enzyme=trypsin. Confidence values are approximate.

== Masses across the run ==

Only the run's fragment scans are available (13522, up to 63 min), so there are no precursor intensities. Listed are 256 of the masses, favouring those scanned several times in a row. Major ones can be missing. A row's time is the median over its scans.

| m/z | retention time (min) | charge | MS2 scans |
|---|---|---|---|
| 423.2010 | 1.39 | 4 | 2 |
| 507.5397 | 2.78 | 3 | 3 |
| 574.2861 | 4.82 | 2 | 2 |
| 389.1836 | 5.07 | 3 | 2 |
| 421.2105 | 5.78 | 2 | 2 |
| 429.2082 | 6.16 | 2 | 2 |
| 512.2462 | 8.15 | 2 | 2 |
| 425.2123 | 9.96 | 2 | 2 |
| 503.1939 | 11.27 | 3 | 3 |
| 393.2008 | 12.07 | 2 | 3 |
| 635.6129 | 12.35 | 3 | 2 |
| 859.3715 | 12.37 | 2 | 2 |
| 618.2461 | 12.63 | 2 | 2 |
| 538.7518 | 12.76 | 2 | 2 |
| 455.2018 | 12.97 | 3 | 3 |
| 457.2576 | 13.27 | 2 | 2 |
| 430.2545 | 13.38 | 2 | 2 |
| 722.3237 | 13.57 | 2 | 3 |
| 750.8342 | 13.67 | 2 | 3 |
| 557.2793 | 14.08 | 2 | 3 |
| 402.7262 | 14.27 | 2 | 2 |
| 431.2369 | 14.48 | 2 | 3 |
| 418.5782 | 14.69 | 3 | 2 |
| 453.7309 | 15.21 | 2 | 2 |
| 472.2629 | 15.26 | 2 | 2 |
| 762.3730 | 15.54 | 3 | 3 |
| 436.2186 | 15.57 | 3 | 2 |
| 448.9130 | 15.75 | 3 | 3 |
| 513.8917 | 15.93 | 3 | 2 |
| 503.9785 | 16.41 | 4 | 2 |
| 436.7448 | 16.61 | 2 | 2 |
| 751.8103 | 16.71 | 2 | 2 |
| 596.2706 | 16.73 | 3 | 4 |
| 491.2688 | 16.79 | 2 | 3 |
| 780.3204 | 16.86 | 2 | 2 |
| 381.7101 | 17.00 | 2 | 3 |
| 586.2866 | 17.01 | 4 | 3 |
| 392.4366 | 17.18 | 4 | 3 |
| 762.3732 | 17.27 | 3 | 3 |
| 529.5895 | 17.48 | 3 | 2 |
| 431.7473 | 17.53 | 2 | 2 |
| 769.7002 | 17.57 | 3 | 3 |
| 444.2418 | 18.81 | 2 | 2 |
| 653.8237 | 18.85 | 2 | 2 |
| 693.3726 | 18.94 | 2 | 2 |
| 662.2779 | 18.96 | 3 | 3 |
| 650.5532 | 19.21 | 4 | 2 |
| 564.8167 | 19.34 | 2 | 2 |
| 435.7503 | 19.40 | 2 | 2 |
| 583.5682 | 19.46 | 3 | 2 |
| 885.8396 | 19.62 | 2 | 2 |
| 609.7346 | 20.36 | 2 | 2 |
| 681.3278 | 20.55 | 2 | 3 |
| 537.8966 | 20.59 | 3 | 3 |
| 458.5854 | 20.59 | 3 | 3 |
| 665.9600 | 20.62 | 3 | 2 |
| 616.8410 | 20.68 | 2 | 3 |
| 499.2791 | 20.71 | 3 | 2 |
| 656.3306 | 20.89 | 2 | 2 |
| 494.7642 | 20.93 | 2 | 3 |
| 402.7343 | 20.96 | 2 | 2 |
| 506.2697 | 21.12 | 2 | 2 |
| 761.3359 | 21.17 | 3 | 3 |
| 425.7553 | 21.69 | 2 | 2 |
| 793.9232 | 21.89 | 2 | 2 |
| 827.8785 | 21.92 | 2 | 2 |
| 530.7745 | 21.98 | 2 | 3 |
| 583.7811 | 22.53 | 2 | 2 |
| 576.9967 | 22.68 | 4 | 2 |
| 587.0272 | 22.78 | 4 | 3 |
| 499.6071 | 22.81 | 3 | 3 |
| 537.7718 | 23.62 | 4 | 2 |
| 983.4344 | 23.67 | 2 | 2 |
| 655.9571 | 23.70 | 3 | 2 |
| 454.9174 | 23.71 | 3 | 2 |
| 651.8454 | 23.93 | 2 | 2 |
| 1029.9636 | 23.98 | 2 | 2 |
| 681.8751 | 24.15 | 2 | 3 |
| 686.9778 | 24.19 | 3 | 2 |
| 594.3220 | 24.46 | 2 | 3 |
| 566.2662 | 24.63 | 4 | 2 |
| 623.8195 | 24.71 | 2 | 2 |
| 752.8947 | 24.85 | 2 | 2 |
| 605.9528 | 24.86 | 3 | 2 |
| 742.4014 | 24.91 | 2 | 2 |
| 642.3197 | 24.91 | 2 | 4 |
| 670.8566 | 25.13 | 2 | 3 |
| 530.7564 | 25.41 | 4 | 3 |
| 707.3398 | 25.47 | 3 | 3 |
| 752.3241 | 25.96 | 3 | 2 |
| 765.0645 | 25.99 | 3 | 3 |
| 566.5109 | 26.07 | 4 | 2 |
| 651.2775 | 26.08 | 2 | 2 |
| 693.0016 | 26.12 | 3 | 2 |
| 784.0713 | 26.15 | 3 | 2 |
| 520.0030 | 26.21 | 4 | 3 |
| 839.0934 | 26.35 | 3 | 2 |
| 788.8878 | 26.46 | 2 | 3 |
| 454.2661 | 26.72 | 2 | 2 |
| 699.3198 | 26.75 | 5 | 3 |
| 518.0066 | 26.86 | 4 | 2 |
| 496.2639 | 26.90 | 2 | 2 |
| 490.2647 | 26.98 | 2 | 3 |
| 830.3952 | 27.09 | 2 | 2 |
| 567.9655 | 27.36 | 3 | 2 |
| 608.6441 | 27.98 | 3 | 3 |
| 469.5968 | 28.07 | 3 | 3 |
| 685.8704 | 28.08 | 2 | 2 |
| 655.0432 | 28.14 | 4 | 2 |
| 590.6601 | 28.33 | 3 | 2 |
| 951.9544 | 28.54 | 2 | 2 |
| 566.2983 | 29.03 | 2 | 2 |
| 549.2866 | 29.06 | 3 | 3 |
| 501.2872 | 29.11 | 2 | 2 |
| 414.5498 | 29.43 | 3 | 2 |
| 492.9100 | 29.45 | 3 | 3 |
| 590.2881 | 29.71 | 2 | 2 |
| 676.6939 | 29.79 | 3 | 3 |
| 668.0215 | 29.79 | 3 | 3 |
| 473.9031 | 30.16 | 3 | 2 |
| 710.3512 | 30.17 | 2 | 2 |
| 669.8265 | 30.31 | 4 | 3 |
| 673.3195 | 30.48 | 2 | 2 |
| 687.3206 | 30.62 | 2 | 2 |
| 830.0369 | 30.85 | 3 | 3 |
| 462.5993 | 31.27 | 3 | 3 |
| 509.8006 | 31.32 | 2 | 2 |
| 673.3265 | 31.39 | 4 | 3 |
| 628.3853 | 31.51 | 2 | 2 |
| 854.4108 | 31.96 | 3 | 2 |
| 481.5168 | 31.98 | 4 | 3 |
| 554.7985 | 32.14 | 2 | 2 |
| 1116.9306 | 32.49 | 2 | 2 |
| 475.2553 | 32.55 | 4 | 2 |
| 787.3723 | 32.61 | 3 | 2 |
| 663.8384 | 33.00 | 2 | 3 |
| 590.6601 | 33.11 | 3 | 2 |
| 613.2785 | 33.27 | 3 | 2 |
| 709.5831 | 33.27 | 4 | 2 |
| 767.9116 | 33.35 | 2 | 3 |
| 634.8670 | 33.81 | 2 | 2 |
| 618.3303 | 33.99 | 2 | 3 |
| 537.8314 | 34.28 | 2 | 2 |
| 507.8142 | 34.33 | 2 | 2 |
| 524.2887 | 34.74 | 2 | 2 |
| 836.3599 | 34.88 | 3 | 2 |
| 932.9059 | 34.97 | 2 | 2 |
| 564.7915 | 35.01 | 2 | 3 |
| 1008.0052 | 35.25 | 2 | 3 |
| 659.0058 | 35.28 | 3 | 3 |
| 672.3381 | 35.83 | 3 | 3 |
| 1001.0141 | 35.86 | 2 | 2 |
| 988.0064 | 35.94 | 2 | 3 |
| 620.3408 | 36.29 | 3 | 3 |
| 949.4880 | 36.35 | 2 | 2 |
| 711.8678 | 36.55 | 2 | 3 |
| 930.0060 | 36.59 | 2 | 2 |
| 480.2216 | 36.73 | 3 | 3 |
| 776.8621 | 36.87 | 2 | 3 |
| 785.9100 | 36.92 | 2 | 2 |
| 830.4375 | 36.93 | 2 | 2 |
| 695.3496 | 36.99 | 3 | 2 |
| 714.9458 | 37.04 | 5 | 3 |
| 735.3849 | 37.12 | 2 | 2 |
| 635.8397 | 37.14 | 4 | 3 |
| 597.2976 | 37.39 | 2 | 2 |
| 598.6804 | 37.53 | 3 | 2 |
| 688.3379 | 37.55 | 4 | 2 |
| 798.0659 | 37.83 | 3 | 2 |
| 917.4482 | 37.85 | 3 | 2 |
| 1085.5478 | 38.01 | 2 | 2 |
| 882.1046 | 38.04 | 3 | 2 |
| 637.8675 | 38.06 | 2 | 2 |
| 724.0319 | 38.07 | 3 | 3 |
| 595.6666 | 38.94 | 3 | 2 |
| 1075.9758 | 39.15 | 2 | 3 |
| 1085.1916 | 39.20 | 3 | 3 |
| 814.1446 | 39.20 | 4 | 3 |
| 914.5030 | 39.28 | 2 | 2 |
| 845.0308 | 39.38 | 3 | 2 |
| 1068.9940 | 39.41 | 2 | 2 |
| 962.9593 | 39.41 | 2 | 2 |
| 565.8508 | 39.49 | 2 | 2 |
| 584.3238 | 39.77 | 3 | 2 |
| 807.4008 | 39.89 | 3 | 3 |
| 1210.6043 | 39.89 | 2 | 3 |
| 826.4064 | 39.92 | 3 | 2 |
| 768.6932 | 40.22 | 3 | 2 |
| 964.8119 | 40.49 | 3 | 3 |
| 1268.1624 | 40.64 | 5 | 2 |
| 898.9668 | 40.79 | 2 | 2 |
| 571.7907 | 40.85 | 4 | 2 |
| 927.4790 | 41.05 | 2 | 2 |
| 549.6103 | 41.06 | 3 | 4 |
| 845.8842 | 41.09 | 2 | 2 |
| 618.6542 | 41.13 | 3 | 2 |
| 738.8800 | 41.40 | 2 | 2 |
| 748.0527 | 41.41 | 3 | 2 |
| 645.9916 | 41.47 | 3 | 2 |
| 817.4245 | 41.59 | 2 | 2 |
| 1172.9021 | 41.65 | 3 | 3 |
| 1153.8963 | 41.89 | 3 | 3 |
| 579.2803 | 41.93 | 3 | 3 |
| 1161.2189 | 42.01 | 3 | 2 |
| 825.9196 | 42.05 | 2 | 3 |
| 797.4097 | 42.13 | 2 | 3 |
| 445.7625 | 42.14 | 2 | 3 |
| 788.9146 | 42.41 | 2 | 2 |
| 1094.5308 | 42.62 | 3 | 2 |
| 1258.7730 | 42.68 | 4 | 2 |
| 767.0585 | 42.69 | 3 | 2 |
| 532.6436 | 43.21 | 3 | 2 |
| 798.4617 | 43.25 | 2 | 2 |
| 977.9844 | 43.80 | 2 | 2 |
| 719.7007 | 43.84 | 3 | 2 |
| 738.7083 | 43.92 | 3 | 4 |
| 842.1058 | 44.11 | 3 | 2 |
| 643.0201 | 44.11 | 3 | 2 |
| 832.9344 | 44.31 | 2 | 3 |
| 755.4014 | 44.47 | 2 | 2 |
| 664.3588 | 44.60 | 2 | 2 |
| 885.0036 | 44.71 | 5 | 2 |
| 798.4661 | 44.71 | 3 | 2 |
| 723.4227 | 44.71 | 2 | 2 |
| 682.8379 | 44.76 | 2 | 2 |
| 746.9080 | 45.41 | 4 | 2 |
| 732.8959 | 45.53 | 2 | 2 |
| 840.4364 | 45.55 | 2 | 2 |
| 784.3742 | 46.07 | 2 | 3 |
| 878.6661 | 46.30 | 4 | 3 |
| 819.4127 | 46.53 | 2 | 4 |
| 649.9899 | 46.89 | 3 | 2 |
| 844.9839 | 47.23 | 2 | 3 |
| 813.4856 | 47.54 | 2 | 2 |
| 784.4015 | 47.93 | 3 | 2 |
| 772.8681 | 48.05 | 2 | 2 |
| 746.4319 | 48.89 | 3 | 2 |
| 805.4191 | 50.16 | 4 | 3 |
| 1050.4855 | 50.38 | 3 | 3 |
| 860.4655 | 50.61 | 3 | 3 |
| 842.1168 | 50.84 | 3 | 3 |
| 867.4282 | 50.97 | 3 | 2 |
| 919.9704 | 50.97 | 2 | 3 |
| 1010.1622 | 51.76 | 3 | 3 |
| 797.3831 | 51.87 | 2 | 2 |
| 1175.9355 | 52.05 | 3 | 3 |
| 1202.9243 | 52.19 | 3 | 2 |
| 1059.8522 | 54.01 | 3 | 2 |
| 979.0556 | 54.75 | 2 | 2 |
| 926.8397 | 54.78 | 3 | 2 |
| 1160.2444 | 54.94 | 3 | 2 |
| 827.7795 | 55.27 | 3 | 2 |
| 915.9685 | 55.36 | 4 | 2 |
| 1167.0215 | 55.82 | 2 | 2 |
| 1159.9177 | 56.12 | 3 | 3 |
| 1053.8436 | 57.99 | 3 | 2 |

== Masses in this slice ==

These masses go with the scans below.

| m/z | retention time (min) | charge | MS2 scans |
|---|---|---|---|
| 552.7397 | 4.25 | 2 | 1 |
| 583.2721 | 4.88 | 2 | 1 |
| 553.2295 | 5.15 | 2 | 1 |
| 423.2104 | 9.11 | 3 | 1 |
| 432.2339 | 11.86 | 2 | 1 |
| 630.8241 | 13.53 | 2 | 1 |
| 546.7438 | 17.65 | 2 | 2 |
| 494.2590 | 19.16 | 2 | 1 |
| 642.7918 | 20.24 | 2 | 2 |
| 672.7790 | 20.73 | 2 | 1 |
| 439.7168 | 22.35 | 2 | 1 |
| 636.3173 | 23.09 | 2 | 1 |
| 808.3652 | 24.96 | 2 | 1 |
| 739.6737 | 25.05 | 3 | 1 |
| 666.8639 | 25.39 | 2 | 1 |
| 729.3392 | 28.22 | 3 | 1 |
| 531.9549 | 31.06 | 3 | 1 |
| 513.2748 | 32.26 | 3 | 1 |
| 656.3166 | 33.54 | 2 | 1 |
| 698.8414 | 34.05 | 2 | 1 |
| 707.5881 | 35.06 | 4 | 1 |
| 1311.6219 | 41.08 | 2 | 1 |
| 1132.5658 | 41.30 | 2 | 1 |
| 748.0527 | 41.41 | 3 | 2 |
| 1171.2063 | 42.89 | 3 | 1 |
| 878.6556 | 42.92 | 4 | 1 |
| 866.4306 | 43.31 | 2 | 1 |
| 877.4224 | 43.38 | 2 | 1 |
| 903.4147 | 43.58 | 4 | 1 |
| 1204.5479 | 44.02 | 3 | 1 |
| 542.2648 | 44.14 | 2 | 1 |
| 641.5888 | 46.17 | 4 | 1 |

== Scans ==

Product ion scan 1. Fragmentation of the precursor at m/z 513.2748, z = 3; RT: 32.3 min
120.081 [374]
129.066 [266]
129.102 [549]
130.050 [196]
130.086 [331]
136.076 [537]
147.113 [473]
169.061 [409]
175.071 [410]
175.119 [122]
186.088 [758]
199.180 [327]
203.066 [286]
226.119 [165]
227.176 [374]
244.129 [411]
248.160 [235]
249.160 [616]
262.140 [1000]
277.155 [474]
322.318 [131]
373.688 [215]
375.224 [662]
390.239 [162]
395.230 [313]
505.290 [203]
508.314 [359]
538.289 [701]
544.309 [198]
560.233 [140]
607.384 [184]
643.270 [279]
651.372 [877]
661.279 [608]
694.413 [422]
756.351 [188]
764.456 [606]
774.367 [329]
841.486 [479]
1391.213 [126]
Annotation: 147.113 [y1]; 262.140 [y2]; 375.224 [y3]; 538.289 [y4]; 651.372 [y5]; 764.456 [y6]; 203.066 [b2]; 560.233 [b5]; 661.279 [b6]; 774.367 [b7]; 129.102 [y1-18]; 130.086 [y1-17]; 244.129 [y2-18]; 643.270 [b6-18]; 756.351 [b7-18]; 175.071 [a2]; 199.180 [internal LI-28]; 227.176 [internal LI]; 249.160 [internal IY-28]; 277.155 [internal IY]; 390.239 [internal IIY]; 136.076 [Y immonium]
Shortlist:
- DSNKN(deam)TLIIYLDK (confidence 60%)
- DSN(deam)KNTLIIYLDK (confidence 35%)
Localization is not certain.

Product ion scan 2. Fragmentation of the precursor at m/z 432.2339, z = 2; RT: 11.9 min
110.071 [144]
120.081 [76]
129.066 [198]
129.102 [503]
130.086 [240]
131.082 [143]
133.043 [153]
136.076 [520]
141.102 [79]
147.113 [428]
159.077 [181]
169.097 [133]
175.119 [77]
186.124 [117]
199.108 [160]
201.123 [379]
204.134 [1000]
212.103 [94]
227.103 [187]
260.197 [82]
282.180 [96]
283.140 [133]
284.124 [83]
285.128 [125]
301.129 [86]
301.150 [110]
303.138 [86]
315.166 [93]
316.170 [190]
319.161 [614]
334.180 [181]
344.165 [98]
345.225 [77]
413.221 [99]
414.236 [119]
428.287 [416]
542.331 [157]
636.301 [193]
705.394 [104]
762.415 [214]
Annotation: 147.113 [y1]; 260.197 [y2]; 428.287 [y4]; 542.331 [y5]; 705.394 [y6]; 762.415 [y7]; 159.077 [b2]; 129.102 [y1-18]; 130.086 [y1-17]; 131.082 [a2]; 282.180 [internal PAL]; 283.140 [internal NPA]; 136.076 [Y immonium]
Shortlist:
- TGYNPALK (confidence 99%)

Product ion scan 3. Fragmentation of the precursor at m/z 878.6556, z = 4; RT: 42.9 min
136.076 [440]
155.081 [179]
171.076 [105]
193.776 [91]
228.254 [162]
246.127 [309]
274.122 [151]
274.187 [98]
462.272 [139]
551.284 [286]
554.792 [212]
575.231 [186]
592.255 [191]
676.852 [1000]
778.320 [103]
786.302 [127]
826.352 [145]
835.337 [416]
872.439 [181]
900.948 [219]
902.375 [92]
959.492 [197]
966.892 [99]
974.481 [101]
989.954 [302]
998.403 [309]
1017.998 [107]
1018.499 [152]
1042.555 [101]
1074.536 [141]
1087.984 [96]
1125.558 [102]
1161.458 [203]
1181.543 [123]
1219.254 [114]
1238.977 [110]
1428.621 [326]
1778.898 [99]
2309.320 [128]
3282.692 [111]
Annotation: 592.255 [y4]; 778.320 [y6]; 835.337 [y7]; 998.403 [y8]; 1161.458 [y9]; 1428.621 [y12]; 989.954 [y17(2+)]; 274.122 [b2]; 575.231 [b4]; 826.352 [b7]; 246.127 [a2]; 155.081 [internal PG]; 462.272 [internal PPGPL]; 551.284 [internal PPEVQ]; 136.076 [Y immonium]
Shortlist:
- C(cam)LWDPPGPLSGPAGQPPEVQPGLYYGADEQC(cam)R (confidence 90%)

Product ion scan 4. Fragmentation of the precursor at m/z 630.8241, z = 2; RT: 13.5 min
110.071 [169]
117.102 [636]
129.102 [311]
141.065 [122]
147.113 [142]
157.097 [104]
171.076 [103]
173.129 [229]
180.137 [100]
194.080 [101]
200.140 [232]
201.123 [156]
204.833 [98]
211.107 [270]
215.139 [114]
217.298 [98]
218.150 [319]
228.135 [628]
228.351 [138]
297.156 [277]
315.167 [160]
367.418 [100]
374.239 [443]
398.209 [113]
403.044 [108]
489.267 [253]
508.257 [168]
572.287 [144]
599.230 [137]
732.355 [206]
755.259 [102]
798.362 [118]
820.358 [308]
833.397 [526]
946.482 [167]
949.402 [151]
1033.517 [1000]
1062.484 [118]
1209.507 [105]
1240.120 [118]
Annotation: 147.113 [y1]; 218.150 [y2]; 374.239 [y4]; 489.267 [y5]; 732.355 [y7]; 833.397 [y8]; 946.482 [y9]; 1033.517 [y10]; 228.135 [b2]; 315.167 [b3]; 129.102 [y1-18]; 201.123 [y2-17]; 508.257 [y10-18(2+)]; 572.287 [y11-18(2+)]; 211.107 [b2-17]; 297.156 [b3-18]; 200.140 [a2]; 157.097 [internal GV]; 215.139 [internal LT]
Shortlist:
- VQSLTQDDGVAK (confidence 99%)

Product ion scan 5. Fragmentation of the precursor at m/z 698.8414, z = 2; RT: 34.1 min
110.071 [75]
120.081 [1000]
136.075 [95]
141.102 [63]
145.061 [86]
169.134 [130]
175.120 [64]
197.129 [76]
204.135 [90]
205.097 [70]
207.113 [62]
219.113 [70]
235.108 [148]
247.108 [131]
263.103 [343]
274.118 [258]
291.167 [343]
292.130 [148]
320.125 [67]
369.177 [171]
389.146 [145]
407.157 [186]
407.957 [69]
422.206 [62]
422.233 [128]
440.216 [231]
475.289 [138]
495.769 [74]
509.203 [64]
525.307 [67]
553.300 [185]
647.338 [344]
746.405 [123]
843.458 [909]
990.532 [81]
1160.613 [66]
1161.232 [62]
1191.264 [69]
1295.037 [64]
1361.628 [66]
Annotation: none made
Shortlist: none found

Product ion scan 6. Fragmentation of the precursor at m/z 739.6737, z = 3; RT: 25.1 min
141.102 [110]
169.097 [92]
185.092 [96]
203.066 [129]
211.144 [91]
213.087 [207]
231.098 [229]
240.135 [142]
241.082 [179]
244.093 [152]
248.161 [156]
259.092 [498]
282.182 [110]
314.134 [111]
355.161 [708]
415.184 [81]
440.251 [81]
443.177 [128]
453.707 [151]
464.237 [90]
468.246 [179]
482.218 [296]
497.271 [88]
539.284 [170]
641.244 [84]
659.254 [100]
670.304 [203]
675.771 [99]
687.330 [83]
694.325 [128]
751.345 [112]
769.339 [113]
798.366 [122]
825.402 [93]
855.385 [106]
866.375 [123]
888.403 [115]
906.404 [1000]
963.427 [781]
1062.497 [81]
Annotation: 248.161 [y2]; 464.237 [y4]; 694.325 [y6]; 866.375 [y7]; 963.427 [y8]; 482.218 [y8(2+)]; 1062.497 [y9]; 259.092 [b2]; 825.402 [b8]; 241.082 [b2-18]; 231.098 [a2]; 240.135 [internal PAA]; 355.161 [internal PAAD]; 468.246 [internal PAADL]
Shortlist:
- EEVPAADLSDQVPD(cam)TESETK (confidence 30%)
- EEVPAADLSDQVPDTE(cam)SETK (confidence 10%)
Localization is not certain.

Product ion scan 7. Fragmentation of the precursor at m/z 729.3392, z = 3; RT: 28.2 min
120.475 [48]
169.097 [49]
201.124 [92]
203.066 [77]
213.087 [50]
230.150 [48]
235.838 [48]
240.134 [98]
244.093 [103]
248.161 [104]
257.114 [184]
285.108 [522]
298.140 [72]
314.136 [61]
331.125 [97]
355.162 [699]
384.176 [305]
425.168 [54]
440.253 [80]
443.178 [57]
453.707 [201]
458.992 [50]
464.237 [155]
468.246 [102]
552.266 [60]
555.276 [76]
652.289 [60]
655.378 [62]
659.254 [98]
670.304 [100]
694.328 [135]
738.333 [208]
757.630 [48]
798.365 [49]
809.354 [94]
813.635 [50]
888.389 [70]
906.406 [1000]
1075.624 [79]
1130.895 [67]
Annotation: 248.161 [y2]; 464.237 [y4]; 694.328 [y6]; 809.354 [y7]; 906.406 [y8]; 453.707 [y8(2+)]; 285.108 [b2]; 384.176 [b3]; 552.266 [b5]; 738.333 [b7]; 230.150 [y2-18]; 888.389 [y8-18]; 257.114 [a2]; 169.097 [internal PA]; 201.124 [internal LS]; 203.066 [internal SD]; 213.087 [internal PD]; 240.134 [internal PAA]; 244.093 [internal DQ]; 314.136 [internal PDT]; 331.125 [internal SDQ]; 355.162 [internal PAAD]; 443.178 [internal PDTE]; 468.246 [internal PAADL]; 555.276 [internal PAADLS]; 659.254 [internal PDTESE]
Shortlist:
- (+26)-EEVPAADLSDQVPDTESETK (confidence 40%)

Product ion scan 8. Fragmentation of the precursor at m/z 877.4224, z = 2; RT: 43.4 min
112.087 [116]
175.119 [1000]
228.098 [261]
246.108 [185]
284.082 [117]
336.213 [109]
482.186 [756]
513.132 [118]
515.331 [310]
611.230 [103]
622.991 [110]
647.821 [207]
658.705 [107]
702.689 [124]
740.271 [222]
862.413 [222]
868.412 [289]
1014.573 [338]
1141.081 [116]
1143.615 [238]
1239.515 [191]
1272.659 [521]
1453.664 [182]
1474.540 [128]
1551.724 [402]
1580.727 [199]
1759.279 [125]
Annotation: 175.119 [y1]; 515.331 [y4]; 1014.573 [y8]; 1143.615 [y9]; 1272.659 [y10]; 246.108 [b3]; 482.186 [b5]; 611.230 [b6]; 740.271 [b7]; 1239.515 [b11]; 228.098 [b3-18]; 868.412 [prec-18(2+)]; 112.087 [R-17 immonium]
Shortlist:
- SSAVDEEALWEQLVR plus a sodium ion in place of a proton (+21.982 Da), site not determined (confidence 40%)

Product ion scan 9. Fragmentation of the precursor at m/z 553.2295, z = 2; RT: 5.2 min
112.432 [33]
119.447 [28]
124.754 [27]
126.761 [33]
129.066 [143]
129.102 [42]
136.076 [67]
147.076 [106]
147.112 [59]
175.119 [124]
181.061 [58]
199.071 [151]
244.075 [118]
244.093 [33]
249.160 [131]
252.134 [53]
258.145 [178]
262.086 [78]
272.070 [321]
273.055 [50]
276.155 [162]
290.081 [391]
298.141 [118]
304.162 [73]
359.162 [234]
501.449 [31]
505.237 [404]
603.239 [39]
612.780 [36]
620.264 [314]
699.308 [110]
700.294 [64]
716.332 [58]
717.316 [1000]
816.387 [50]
Annotation: 175.119 [y1]; 304.162 [y2]; 505.237 [y4]; 620.264 [y5]; 717.316 [y6]; 359.162 [y6(2+)]; 816.387 [y7]; 290.081 [b2]; 603.239 [y5-17]; 699.308 [y6-18]; 700.294 [y6-17]; 272.070 [b2-18]; 262.086 [a2]; 244.093 [internal NE]
Shortlist:
- EC(cam)VPN(deam)SNER (confidence 85%)

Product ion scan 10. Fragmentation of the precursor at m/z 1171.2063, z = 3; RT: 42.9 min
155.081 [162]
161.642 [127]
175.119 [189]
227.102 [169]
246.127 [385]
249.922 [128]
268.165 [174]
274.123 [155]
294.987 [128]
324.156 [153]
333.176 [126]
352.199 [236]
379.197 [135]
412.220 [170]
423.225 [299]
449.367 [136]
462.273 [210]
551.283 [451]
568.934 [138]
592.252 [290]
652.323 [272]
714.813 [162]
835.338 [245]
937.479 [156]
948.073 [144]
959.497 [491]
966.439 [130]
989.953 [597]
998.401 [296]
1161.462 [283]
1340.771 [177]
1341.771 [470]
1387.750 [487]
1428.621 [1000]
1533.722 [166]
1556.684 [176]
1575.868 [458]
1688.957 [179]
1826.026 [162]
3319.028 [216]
Same neutral mass as scan 3, at another charge and at about the same time. Recurring here: that scan's b2, y4, y7, y8, y9, y12 and y17(2+).
Annotation: 175.119 [y1]; 592.252 [y4]; 835.338 [y7]; 998.401 [y8]; 1161.462 [y9]; 1428.621 [y12]; 714.813 [y12(2+)]; 1556.684 [y13]; 989.953 [y17(2+)]; 274.123 [b2]; 1533.722 [b15]; 246.127 [a2]; 268.165 [internal GPL]; 324.156 [internal PPE]; 423.225 [internal PPEV]; 462.273 [internal PPGPL]; 551.283 [internal PPEVQ]
Shortlist:
- C(cam)LWDPPGPLSGPAGQPPEVQPGLYYGADEQC(cam)R (confidence 90%)

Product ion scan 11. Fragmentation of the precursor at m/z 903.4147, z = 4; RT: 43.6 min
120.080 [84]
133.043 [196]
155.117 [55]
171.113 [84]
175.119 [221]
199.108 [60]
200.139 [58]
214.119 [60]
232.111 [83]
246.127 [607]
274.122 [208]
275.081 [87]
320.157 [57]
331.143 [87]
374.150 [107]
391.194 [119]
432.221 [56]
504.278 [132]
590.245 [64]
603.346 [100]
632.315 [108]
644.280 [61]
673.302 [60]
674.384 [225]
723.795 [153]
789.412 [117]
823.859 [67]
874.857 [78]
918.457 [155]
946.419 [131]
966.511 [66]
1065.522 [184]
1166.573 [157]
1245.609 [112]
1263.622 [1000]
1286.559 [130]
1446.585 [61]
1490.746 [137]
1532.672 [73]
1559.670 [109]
Annotation: 175.119 [y1]; 391.194 [y3]; 504.278 [y4]; 603.346 [y5]; 674.384 [y6]; 789.412 [y7]; 918.457 [y8]; 1065.522 [y9]; 1166.573 [y10]; 1263.622 [y11]; 632.315 [y11(2+)]; 1490.746 [y13]; 274.122 [b2]; 331.143 [b3]; 946.419 [b8]; 1286.559 [b11]; 1446.585 [b12]; 723.795 [b12(2+)]; 1559.670 [b13]; 823.859 [b14(2+)]; 1245.609 [y11-18]; 133.043 [a1]; 246.127 [a2]; 171.113 [internal LG]; 199.108 [internal PT]; 214.119 [internal VN]; 275.081 [internal NC(cam)]; 374.150 [internal NC(cam)V]; 590.245 [internal PTFED]; 120.080 [F immonium]
Shortlist:
- C(cam)LGGEWSRPQDC(cam)ISTNC(cam)VNLPTFEDAVLTDR (confidence 99%)

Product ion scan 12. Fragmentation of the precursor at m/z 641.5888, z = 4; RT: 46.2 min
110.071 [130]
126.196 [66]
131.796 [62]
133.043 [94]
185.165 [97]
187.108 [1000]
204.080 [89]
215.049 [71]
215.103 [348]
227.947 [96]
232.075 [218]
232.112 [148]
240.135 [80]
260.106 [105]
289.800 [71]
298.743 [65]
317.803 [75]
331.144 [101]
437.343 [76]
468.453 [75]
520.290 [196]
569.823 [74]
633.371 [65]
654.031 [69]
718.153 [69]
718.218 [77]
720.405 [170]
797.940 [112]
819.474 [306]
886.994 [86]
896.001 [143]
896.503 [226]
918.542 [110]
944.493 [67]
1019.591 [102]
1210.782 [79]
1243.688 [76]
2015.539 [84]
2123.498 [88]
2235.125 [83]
Annotation: 520.290 [y4]; 633.371 [y5]; 720.405 [y6]; 819.474 [y7]; 918.542 [y8]; 1019.591 [y9]; 1243.688 [y11]; 797.940 [y14(2+)]; 896.001 [y16(2+)]; 215.103 [b2]; 569.823 [y10-18(2+)]; 886.994 [y16-18(2+)]; 187.108 [a2]; 204.080 [internal AC(cam)-28]; 232.075 [internal AC(cam)]; 232.112 [internal C(cam)V-28]; 260.106 [internal C(cam)V]; 331.144 [internal VAC(cam)]; 110.071 [H immonium]; 133.043 [C(cam) immonium]; 896.503 [y16(2+)+i]
Shortlist:
- DVAC(cam)VLDPVHTISHTVVSLPTFR (confidence 90%)

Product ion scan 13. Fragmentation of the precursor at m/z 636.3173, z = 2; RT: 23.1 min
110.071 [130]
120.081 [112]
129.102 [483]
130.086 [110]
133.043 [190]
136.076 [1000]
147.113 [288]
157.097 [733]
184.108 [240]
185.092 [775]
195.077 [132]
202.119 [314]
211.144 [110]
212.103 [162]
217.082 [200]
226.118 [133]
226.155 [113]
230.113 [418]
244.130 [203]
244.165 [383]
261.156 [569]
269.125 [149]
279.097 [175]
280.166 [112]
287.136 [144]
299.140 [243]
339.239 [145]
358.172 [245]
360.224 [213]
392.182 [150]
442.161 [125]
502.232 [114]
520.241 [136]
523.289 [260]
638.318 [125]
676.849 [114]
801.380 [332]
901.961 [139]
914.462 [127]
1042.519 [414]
Annotation: 147.113 [y1]; 261.156 [y2]; 360.224 [y3]; 523.289 [y4]; 638.318 [y5]; 801.380 [y6]; 914.462 [y7]; 1042.519 [y9]; 230.113 [b2]; 287.136 [b3]; 358.172 [b4]; 129.102 [y1-18]; 130.086 [y1-17]; 244.130 [y2-17]; 212.103 [b2-18]; 269.125 [b3-18]; 202.119 [a2]; 279.097 [internal YD]; 392.182 [internal LYD]; 442.161 [internal YDY]; 136.076 [Y immonium]
Shortlist:
- (cam)-ATGALYDYVNK (confidence 70%)

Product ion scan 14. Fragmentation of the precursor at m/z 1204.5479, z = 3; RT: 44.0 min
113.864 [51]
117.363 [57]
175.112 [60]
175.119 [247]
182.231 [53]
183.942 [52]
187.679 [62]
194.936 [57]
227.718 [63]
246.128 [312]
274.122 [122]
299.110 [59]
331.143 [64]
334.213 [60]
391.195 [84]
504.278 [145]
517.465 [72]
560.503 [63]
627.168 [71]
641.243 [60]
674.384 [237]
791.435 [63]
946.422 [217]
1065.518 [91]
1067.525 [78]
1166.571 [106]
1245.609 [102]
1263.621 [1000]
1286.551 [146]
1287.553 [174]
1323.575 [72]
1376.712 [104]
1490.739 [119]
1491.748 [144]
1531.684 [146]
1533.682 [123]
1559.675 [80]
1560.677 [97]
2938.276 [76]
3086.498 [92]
Annotation: 175.119 [y1]; 391.195 [y3]; 504.278 [y4]; 674.384 [y6]; 1065.518 [y9]; 1166.571 [y10]; 1263.621 [y11]; 1376.712 [y12]; 1491.748 [y13]; 274.122 [b2]; 331.143 [b3]; 946.422 [b8]; 1286.551 [b11]; 1559.675 [b13]; 2938.276 [b25]; 1245.609 [y11-18]; 246.128 [a2]; 1531.684 [a13]; 1287.553 [b11+i]; 1560.677 [b13+i]
Shortlist:
- C(cam)LGGEWSRPQDC(cam)ISTNC(cam)VN(deam)LPTFEDAVLTDR (confidence 35%)
- C(cam)LGGEWSRPQDC(cam)ISTN(deam)C(cam)VNLPTFEDAVLTDR (confidence 25%)
- C(cam)LGGEWSRPQDC(cam)ISTNC(cam)VNLPTFEDAVLTDR at M+1 (confidence 25%)

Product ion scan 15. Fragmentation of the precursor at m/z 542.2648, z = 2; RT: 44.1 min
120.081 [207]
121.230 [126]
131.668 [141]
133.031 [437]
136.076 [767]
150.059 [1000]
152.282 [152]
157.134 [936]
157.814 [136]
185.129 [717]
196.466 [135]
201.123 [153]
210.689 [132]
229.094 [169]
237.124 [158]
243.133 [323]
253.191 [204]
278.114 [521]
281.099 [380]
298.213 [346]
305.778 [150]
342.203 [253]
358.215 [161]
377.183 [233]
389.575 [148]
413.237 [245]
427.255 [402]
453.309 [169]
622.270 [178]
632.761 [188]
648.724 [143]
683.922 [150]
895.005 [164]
Annotation: 150.059 [y1]; 281.099 [y2]; 185.129 [b2]; 298.213 [b3]; 427.255 [b4]; 157.134 [a2]; 243.133 [internal LE]; 278.114 [internal YN]; 342.203 [internal LEV]; 377.183 [internal VYN]; 136.076 [Y immonium]
Shortlist:
- ALLEVYNMM (confidence 99%)

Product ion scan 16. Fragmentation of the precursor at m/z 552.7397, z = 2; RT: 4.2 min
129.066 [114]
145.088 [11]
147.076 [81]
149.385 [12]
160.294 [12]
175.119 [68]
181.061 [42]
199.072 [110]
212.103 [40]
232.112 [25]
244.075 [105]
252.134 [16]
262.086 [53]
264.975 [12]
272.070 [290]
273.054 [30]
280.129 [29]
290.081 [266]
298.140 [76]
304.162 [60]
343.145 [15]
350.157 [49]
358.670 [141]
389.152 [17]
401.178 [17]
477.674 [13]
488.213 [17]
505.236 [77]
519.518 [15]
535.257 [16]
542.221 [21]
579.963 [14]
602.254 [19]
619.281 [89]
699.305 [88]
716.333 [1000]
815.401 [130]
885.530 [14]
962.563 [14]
Compared with scan 9, the neutral mass is about 0.98 Da lighter. Shared peaks include that scan's b2, y1, y2 and y4. Moved by the same mass, divided by the ion's charge: scan 9's y5 to 619.281, y6 to 716.333, y6(2+) to 358.670, y7 to 815.401.
Annotation: 175.119 [y1]; 304.162 [y2]; 505.236 [y4]; 619.281 [y5]; 716.333 [y6]; 358.670 [y6(2+)]; 815.401 [y7]; 290.081 [b2]; 389.152 [b3]; 401.178 [y3-17]; 602.254 [y5-17]; 699.305 [y6-17]; 350.157 [y6-17(2+)]; 272.070 [b2-18]; 262.086 [a2]; 212.103 [internal PN]; 542.221 [internal PNSNE]
Shortlist:
- EC(cam)VPNSNER (confidence 99%)

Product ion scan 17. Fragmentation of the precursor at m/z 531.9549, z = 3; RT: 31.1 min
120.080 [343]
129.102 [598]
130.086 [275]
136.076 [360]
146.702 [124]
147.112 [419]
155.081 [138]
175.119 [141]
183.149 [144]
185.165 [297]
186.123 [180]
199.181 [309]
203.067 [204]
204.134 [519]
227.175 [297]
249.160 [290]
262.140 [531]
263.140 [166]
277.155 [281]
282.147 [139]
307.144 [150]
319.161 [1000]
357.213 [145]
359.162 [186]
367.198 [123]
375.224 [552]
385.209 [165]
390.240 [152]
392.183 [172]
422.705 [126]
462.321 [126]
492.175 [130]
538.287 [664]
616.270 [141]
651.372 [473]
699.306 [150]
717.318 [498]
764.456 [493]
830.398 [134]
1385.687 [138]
Annotation: 147.112 [y1]; 262.140 [y2]; 375.224 [y3]; 538.287 [y4]; 651.372 [y5]; 764.456 [y6]; 203.067 [b2]; 616.270 [b5]; 717.318 [b6]; 359.162 [b6(2+)]; 830.398 [b7]; 129.102 [y1-18]; 130.086 [y1-17]; 357.213 [y3-18]; 699.306 [b6-18]; 199.181 [internal LI-28]; 227.175 [internal LI]; 249.160 [internal IY-28]; 277.155 [internal IY]; 390.240 [internal IIY]; 392.183 [internal YLD]; 136.076 [Y immonium]
Shortlist:
- DSNK(cam)NTLIIYLDK (confidence 55%)
- (cam)-DSNKNTLIIYLDK (confidence 15%)
Localization is not certain.

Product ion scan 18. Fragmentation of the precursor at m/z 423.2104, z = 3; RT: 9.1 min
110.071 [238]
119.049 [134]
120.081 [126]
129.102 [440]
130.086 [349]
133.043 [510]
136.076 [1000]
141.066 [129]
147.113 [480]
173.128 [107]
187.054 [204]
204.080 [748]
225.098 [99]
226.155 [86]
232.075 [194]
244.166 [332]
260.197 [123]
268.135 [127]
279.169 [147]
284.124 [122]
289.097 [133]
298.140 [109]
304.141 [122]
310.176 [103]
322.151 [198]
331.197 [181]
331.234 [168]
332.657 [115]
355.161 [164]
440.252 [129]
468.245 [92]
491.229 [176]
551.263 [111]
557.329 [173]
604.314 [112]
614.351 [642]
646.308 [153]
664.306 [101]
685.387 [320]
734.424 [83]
Annotation: 147.113 [y1]; 244.166 [y2]; 331.197 [y3]; 491.229 [y4]; 604.314 [y5]; 322.151 [b3]; 268.135 [b5(2+)]; 664.306 [b6]; 332.657 [b6(2+)]; 129.102 [y1-18]; 130.086 [y1-17]; 226.155 [y2-18]; 304.141 [b3-18]; 110.071 [H immonium]; 133.043 [C(cam) immonium]
Shortlist:
- PSHVNELC(cam)SPK (confidence 90%)

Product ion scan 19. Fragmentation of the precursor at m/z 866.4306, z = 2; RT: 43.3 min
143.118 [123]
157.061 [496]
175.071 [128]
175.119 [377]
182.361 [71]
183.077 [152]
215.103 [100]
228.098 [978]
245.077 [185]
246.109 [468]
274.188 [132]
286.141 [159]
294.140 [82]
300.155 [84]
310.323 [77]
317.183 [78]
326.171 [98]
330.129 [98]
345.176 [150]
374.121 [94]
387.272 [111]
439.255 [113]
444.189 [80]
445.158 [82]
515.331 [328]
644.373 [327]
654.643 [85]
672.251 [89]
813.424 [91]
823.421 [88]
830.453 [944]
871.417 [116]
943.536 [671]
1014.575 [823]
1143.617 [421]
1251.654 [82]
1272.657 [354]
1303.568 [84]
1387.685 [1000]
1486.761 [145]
Annotation: 175.119 [y1]; 274.188 [y2]; 387.272 [y3]; 515.331 [y4]; 644.373 [y5]; 830.453 [y6]; 943.536 [y7]; 1014.575 [y8]; 1143.617 [y9]; 1272.657 [y10]; 1387.685 [y11]; 1486.761 [y12]; 175.071 [b2]; 246.109 [b3]; 345.176 [b4]; 813.424 [y6-17]; 157.061 [b2-18]; 228.098 [b3-18]; 317.183 [a4]; 215.103 [internal VD]; 245.077 [internal DE]; 286.141 [internal AVD]; 330.129 [internal EEA]; 374.121 [internal DEE]; 444.189 [internal WEQ]; 445.158 [internal DEEA]
Shortlist:
- SSAVDEEALWEQLVR (confidence 99%)

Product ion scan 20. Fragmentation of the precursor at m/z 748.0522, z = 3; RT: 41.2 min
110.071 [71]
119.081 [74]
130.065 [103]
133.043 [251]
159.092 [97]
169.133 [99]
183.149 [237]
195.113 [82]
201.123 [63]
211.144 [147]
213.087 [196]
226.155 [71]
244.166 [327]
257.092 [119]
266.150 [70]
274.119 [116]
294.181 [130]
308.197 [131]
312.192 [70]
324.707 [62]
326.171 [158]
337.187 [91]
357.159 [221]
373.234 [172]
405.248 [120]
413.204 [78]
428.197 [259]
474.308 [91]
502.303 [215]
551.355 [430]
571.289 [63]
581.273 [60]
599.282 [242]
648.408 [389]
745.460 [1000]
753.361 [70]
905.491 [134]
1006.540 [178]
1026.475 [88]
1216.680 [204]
Annotation: 244.166 [y2]; 551.355 [y5]; 648.408 [y6]; 324.707 [y6(2+)]; 745.460 [y7]; 373.234 [y7(2+)]; 905.491 [y8]; 1006.540 [y9]; 1216.680 [y11]; 274.119 [b2]; 599.282 [b5]; 1026.475 [b9]; 226.155 [y2-18]; 581.273 [b5-18]; 571.289 [a5]; 183.149 [internal LP-28]; 195.113 [internal PP]; 211.144 [internal LP]; 213.087 [internal PD]; 294.181 [internal PIT-18]; 308.197 [internal PPI]; 312.192 [internal PIT]; 326.171 [internal PDL]; 357.159 [internal PVC(cam)]; 405.248 [internal PPPI]; 413.204 [internal SPDL]; 428.197 [internal PVC(cam)A]; 502.303 [internal PPPPI]; 133.043 [C(cam) immonium]; 159.092 [W immonium]
Shortlist:
- WSPDLPVC(cam)APITC(cam)PPPPIPK (confidence 90%)

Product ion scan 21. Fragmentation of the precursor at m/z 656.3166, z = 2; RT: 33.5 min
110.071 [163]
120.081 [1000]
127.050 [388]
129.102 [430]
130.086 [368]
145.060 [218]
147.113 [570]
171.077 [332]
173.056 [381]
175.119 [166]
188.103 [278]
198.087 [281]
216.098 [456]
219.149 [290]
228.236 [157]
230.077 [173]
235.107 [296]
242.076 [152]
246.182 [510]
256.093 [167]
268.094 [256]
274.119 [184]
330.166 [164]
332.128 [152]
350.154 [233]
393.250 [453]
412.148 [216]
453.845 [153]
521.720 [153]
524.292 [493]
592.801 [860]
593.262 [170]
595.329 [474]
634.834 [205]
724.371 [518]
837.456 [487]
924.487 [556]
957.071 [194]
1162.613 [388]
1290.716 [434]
Annotation: 147.113 [y1]; 246.182 [y2]; 393.250 [y3]; 524.292 [y4]; 595.329 [y5]; 724.371 [y6]; 837.456 [y7]; 924.487 [y8]; 173.056 [b2]; 129.102 [y1-18]; 130.086 [y1-17]; 145.060 [a2]; 188.103 [internal NT-28]; 198.087 [internal NT-18]; 216.098 [internal NT]; 230.077 [internal DN]; 330.166 [internal SLE]; 332.128 [internal EAM]; 350.154 [internal AMF]; 120.081 [F immonium]
Shortlist:
- GDNTSLEAMFVK (confidence 98%)

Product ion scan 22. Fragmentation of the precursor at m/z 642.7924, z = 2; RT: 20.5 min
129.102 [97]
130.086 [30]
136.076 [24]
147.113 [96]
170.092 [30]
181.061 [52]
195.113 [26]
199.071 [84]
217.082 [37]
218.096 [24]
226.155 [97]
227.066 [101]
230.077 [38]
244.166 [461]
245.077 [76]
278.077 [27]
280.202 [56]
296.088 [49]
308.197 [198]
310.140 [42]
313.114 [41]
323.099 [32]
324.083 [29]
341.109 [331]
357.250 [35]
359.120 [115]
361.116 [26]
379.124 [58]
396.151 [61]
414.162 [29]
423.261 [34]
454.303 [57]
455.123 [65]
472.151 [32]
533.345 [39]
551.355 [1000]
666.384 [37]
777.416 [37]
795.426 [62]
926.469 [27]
Annotation: 147.113 [y1]; 244.166 [y2]; 357.250 [y3]; 454.303 [y4]; 551.355 [y5]; 666.384 [y6]; 795.426 [y7]; 926.469 [y8]; 245.077 [b2]; 359.120 [b3]; 129.102 [y1-18]; 130.086 [y1-17]; 226.155 [y2-18]; 777.416 [y7-18]; 227.066 [b2-18]; 341.109 [b3-18]; 472.151 [b4-18]; 217.082 [a2]; 195.113 [internal PP]; 230.077 [internal DN]; 308.197 [internal PPL]; 310.140 [internal DPP]; 361.116 [internal DNM]
Shortlist:
- EDNMEDPPLPK (confidence 99%)

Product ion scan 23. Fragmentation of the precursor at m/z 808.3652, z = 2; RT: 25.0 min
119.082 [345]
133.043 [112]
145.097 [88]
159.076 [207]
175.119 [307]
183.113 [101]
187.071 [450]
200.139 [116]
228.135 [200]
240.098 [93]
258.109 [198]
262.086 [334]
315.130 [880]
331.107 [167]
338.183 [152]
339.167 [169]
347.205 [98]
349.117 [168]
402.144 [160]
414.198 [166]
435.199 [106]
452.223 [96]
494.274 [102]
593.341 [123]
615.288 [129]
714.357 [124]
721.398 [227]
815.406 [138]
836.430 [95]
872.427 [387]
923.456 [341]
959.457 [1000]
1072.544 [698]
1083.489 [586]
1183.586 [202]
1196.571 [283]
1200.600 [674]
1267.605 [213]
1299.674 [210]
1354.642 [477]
Annotation: 175.119 [y1]; 347.205 [y3]; 494.274 [y4]; 593.341 [y5]; 721.398 [y6]; 836.430 [y7]; 923.456 [y8]; 1083.489 [y9]; 1196.571 [y10]; 1267.605 [y11]; 1354.642 [y12]; 262.086 [b2]; 349.117 [b3]; 331.107 [b3-18]; 402.144 [b4-18]; 133.043 [C(cam) immonium]
Shortlist:
- TC(cam)SALC(cam)SDQVFTAR (confidence 99%)
Another precursor seems to contribute: GEQVQLSGTVYNYR, charge 2, m/z 807.40; its peaks: 187.071 [b2]; 315.130 [b3]; 338.183 [y2]; 414.198 [b4]; 452.223 [y3]; 615.288 [y4]; 714.357 [y5]; 815.406 [y6]; 872.427 [y7]; 959.457 [y8]; 1072.544 [y9]; 1200.600 [y10]; 1299.674 [y11]

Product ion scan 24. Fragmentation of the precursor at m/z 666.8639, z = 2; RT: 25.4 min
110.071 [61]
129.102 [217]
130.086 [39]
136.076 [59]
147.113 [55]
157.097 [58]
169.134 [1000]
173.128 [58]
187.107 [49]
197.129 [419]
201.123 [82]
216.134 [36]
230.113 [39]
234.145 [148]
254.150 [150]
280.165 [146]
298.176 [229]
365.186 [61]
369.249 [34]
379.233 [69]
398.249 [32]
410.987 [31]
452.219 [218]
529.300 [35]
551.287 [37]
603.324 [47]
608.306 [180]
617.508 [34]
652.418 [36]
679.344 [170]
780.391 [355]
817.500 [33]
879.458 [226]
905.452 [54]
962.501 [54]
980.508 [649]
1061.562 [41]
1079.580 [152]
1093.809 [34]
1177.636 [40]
Annotation: 147.113 [y1]; 234.145 [y2]; 365.186 [y3]; 452.219 [y4]; 551.287 [y5]; 608.306 [y6]; 679.344 [y7]; 780.391 [y8]; 879.458 [y9]; 980.508 [y10]; 1079.580 [y11]; 157.097 [b2]; 254.150 [b3]; 130.086 [y1-17]; 216.134 [y2-18]; 962.501 [y10-18]; 1061.562 [y11-18]; 129.102 [a2]; 169.134 [internal VP-28]; 173.128 [internal VT-28]; 187.107 [internal VS]; 197.129 [internal VP]; 201.123 [internal VT]; 230.113 [internal TAG]; 280.165 [internal PVT-18]; 298.176 [internal PVT]
Shortlist:
- GVPVTVTAGVSMSK (confidence 99%)

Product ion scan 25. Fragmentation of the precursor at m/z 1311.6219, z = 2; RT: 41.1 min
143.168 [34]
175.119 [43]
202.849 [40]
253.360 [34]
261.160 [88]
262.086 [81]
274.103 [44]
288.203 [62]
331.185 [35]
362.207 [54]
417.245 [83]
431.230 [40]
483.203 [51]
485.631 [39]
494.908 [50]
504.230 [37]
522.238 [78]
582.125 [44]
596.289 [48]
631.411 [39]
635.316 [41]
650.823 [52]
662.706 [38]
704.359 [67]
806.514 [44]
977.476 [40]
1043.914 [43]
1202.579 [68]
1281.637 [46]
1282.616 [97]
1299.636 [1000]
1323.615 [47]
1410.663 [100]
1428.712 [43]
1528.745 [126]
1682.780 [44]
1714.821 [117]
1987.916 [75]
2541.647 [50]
Annotation: 175.119 [y1]; 288.203 [y2]; 417.245 [y3]; 704.359 [y6]; 977.476 [y8]; 1202.579 [y10]; 1299.636 [y11]; 1528.745 [y13]; 1714.821 [y14]; 1987.916 [y17]; 261.160 [b2]; 362.207 [b3]; 522.238 [b4]; 635.316 [b5]; 1323.615 [b11]; 1282.616 [y11-17]; 1410.663 [y12-17]; 504.230 [b4-18]; 262.086 [internal TC(cam)]; 274.103 [internal SGE]; 483.203 [internal PPQC(cam)]; 596.289 [internal PPQC(cam)I]
Shortlist:
- FITC(cam)ISGEWTQPPQC(cam)IATDELR (confidence 99%)

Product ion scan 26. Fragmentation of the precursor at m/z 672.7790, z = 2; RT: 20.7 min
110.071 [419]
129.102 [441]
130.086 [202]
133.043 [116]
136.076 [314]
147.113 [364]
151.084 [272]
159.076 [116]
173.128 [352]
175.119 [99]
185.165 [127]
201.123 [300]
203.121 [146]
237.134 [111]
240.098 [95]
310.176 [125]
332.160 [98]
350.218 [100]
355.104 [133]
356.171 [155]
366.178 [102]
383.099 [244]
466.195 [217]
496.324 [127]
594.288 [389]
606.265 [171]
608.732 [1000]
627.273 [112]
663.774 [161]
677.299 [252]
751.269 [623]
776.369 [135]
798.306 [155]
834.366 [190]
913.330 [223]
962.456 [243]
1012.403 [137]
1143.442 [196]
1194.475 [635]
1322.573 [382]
Annotation: 175.119 [y1]; 798.306 [y6]; 913.330 [y7]; 1012.403 [y8]; 1143.442 [y9]; 201.123 [b2]; 332.160 [b3]; 173.128 [a2]; 663.774 [prec-17(2+)]; 133.043 [C(cam) immonium]
Shortlist:
- TVMVDAC(cam)MTC(cam)R at M+1 (confidence 90%)

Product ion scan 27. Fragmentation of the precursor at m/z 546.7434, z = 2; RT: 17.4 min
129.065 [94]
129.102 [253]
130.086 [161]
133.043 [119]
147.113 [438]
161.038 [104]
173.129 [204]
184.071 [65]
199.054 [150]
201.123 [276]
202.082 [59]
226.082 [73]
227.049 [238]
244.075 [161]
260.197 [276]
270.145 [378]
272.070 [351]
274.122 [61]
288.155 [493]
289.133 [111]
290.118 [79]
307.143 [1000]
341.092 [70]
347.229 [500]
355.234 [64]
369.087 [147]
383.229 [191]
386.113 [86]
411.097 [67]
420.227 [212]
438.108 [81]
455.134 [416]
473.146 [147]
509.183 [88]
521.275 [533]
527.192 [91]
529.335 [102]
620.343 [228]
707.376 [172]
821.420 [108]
Annotation: 147.113 [y1]; 307.143 [y2]; 420.227 [y3]; 521.275 [y4]; 620.343 [y5]; 707.376 [y6]; 821.420 [y7]; 272.070 [b2]; 386.113 [b3]; 473.146 [b4]; 129.102 [y1-18]; 130.086 [y1-17]; 289.133 [y2-18]; 290.118 [y2-17]; 369.087 [b3-17]; 455.134 [b4-18]; 133.043 [a1]; 244.075 [a2]; 173.129 [internal VT-28]; 184.071 [internal NS-18]; 201.123 [internal VT]; 202.082 [internal NS]; 226.082 [internal Q(-nh3)N]; 270.145 [internal SVT-18]; 274.122 [internal IC(cam)]; 288.155 [internal SVT]
Shortlist:
- C(cam)Q(-nh3)NSVTIC(cam)K (confidence 75%)

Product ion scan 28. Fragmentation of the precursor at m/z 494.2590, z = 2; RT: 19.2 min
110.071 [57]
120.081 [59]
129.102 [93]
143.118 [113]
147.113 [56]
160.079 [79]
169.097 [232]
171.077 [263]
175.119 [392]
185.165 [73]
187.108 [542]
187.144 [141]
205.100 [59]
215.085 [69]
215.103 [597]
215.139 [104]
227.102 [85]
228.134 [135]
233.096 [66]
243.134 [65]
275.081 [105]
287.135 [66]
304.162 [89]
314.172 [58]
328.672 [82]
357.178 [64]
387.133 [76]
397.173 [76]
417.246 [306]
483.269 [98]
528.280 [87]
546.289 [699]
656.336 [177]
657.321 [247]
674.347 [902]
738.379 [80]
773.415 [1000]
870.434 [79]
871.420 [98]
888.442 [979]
Annotation: 175.119 [y1]; 304.162 [y2]; 417.246 [y3]; 546.289 [y4]; 674.347 [y5]; 773.415 [y6]; 888.442 [y7]; 215.103 [b2]; 314.172 [b3]; 287.135 [y2-17]; 528.280 [y4-18]; 656.336 [y5-18]; 657.321 [y5-17]; 328.672 [y5-18(2+)]; 870.434 [y7-18]; 871.420 [y7-17]; 187.108 [a2]; 215.139 [internal EL-28]; 228.134 [internal VQ]; 243.134 [internal EL]; 357.178 [internal VQE]
Shortlist:
- VDVQELER (confidence 99%)

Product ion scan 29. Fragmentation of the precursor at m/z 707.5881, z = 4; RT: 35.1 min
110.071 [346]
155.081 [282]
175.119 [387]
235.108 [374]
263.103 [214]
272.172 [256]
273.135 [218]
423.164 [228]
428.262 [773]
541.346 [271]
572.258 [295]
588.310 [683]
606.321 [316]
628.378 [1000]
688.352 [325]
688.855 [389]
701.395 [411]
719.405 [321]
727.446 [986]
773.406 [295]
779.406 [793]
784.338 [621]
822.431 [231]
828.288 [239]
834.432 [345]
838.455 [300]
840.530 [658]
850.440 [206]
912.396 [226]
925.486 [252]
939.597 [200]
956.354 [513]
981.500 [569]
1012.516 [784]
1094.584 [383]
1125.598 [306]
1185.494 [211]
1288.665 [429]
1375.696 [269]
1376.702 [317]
Annotation: 175.119 [y1]; 606.321 [y6]; 719.405 [y7]; 834.432 [y8]; 981.500 [y9]; 1094.584 [y10]; 1288.665 [y12]; 779.406 [y15(2+)]; 828.288 [b7]; 956.354 [b8]; 588.310 [y6-18]; 701.395 [y7-18]; 110.071 [H immonium]
Shortlist:
- SNVHDDC(cam)QVTNPATGHLFDLSSLSGR (confidence 90%)
Another precursor seems to contribute: NWRDPDQTDGPGLSYLSSHIANVER, charge 4, m/z 707.59; its peaks: 572.258 [b4]; 784.338 [b6]; 838.455 [y7]; 912.396 [b7]; 925.486 [y8]; 1012.516 [y9]; 1125.598 [y10]; 1185.494 [b10]; 1375.696 [y12]

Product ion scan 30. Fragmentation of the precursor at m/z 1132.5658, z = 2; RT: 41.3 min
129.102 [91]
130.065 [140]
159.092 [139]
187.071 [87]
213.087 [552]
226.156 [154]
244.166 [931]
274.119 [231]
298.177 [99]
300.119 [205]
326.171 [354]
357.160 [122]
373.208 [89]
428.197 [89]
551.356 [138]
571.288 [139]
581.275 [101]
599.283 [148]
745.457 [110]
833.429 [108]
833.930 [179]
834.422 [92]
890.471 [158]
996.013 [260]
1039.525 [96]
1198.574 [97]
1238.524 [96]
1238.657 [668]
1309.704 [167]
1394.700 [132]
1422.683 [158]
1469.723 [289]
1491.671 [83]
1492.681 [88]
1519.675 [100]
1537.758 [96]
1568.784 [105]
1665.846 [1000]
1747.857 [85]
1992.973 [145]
Annotation: none made
Shortlist: unknown

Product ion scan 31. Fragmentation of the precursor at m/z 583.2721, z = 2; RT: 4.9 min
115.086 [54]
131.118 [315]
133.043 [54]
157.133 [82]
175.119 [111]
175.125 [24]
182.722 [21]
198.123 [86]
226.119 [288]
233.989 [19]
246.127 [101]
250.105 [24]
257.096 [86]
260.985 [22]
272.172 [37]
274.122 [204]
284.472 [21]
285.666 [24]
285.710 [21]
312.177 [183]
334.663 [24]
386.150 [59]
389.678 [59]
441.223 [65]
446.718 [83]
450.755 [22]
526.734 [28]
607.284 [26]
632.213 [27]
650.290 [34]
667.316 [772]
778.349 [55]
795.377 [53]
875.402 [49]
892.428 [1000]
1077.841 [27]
Annotation: 175.119 [y1]; 312.177 [y2]; 441.223 [y3]; 667.316 [y5]; 795.377 [y6]; 892.428 [y7]; 446.718 [y7(2+)]; 526.734 [y8(2+)]; 274.122 [b2]; 650.290 [y5-17]; 778.349 [y6-17]; 389.678 [y6-17(2+)]; 875.402 [y7-17]; 246.127 [a2]; 198.123 [internal PQ-28]; 226.119 [internal PQ]; 386.150 [internal C(cam)PQ]; 133.043 [C(cam) immonium]
Shortlist:
- IC(cam)PQPEEHR (confidence 99%)

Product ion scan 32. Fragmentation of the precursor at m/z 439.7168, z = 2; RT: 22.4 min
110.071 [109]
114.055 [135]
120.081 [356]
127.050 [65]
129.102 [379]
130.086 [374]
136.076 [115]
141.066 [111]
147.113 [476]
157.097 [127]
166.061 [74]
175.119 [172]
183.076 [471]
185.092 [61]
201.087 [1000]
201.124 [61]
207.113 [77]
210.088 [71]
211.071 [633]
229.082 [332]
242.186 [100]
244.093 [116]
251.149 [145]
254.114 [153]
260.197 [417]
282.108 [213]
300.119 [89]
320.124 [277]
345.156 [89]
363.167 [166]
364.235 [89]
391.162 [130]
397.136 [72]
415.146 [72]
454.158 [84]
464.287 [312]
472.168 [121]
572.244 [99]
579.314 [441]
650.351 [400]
Annotation: 147.113 [y1]; 260.197 [y2]; 464.287 [y4]; 579.314 [y5]; 650.351 [y6]; 229.082 [b2]; 300.119 [b3]; 415.146 [b4]; 472.168 [b5]; 129.102 [y1-18]; 130.086 [y1-17]; 242.186 [y2-18]; 211.071 [b2-18]; 282.108 [b3-18]; 397.136 [b4-18]; 454.158 [b5-18]; 114.055 [a1]; 201.087 [a2]; 244.093 [internal ADG]; 320.124 [internal DGF]; 391.162 [internal ADGF]; 120.081 [F immonium]
Shortlist:
- (+26)-DSADGFLK (confidence 90%)

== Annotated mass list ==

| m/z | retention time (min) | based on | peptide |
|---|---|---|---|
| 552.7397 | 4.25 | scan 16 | EC(cam)VPNSNER |
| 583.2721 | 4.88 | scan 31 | IC(cam)PQPEEHR |
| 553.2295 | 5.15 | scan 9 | EC(cam)VPN(deam)SNER |
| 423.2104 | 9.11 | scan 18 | PSHVNELC(cam)SPK |
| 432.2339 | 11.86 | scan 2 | TGYNPALK |
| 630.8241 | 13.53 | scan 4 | VQSLTQDDGVAK |
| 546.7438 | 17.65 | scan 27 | C(cam)Q(-nh3)NSVTIC(cam)K (uncertain) |
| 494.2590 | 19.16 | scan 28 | VDVQELER |
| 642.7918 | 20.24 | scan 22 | EDNMEDPPLPK |
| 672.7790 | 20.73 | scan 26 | TVMVDAC(cam)MTC(cam)R at M+1 |
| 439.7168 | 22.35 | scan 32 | (+26)-DSADGFLK |
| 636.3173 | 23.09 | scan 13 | (cam)-ATGALYDYVNK (uncertain) |
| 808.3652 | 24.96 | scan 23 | TC(cam)SALC(cam)SDQVFTAR |
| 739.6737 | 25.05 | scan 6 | EEVPAADLSDQVPD(cam)TESETK (only a guess) |
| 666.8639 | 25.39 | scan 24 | GVPVTVTAGVSMSK |
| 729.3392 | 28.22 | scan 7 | (+26)-EEVPAADLSDQVPDTESETK (only a guess) |
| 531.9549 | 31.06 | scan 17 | DSNK(cam)NTLIIYLDK (uncertain) |
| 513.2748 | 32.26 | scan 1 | DSNKN(deam)TLIIYLDK (site uncertain) |
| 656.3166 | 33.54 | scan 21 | GDNTSLEAMFVK |
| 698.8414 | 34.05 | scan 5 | unassigned |
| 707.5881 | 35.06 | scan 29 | SNVHDDC(cam)QVTNPATGHLFDLSSLSGR |
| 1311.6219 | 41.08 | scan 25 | FITC(cam)ISGEWTQPPQC(cam)IATDELR |
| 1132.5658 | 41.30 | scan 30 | unassigned |
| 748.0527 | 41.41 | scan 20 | WSPDLPVC(cam)APITC(cam)PPPPIPK |
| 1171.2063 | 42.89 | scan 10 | C(cam)LWDPPGPLSGPAGQPPEVQPGLYYGADEQC(cam)R |
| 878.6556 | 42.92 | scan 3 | C(cam)LWDPPGPLSGPAGQPPEVQPGLYYGADEQC(cam)R |
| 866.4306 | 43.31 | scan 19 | SSAVDEEALWEQLVR |
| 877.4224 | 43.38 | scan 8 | SSAVDEEALWEQLVR plus a sodium ion in place of a proton (+21.982 Da), site not determined (only a guess) |
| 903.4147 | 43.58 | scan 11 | C(cam)LGGEWSRPQDC(cam)ISTNC(cam)VNLPTFEDAVLTDR |
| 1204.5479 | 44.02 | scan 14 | C(cam)LGGEWSRPQDC(cam)ISTNC(cam)VN(deam)LPTFEDAVLTDR (modification uncertain) |
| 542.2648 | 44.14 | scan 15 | ALLEVYNMM |
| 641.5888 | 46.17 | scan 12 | DVAC(cam)VLDPVHTISHTVVSLPTFR |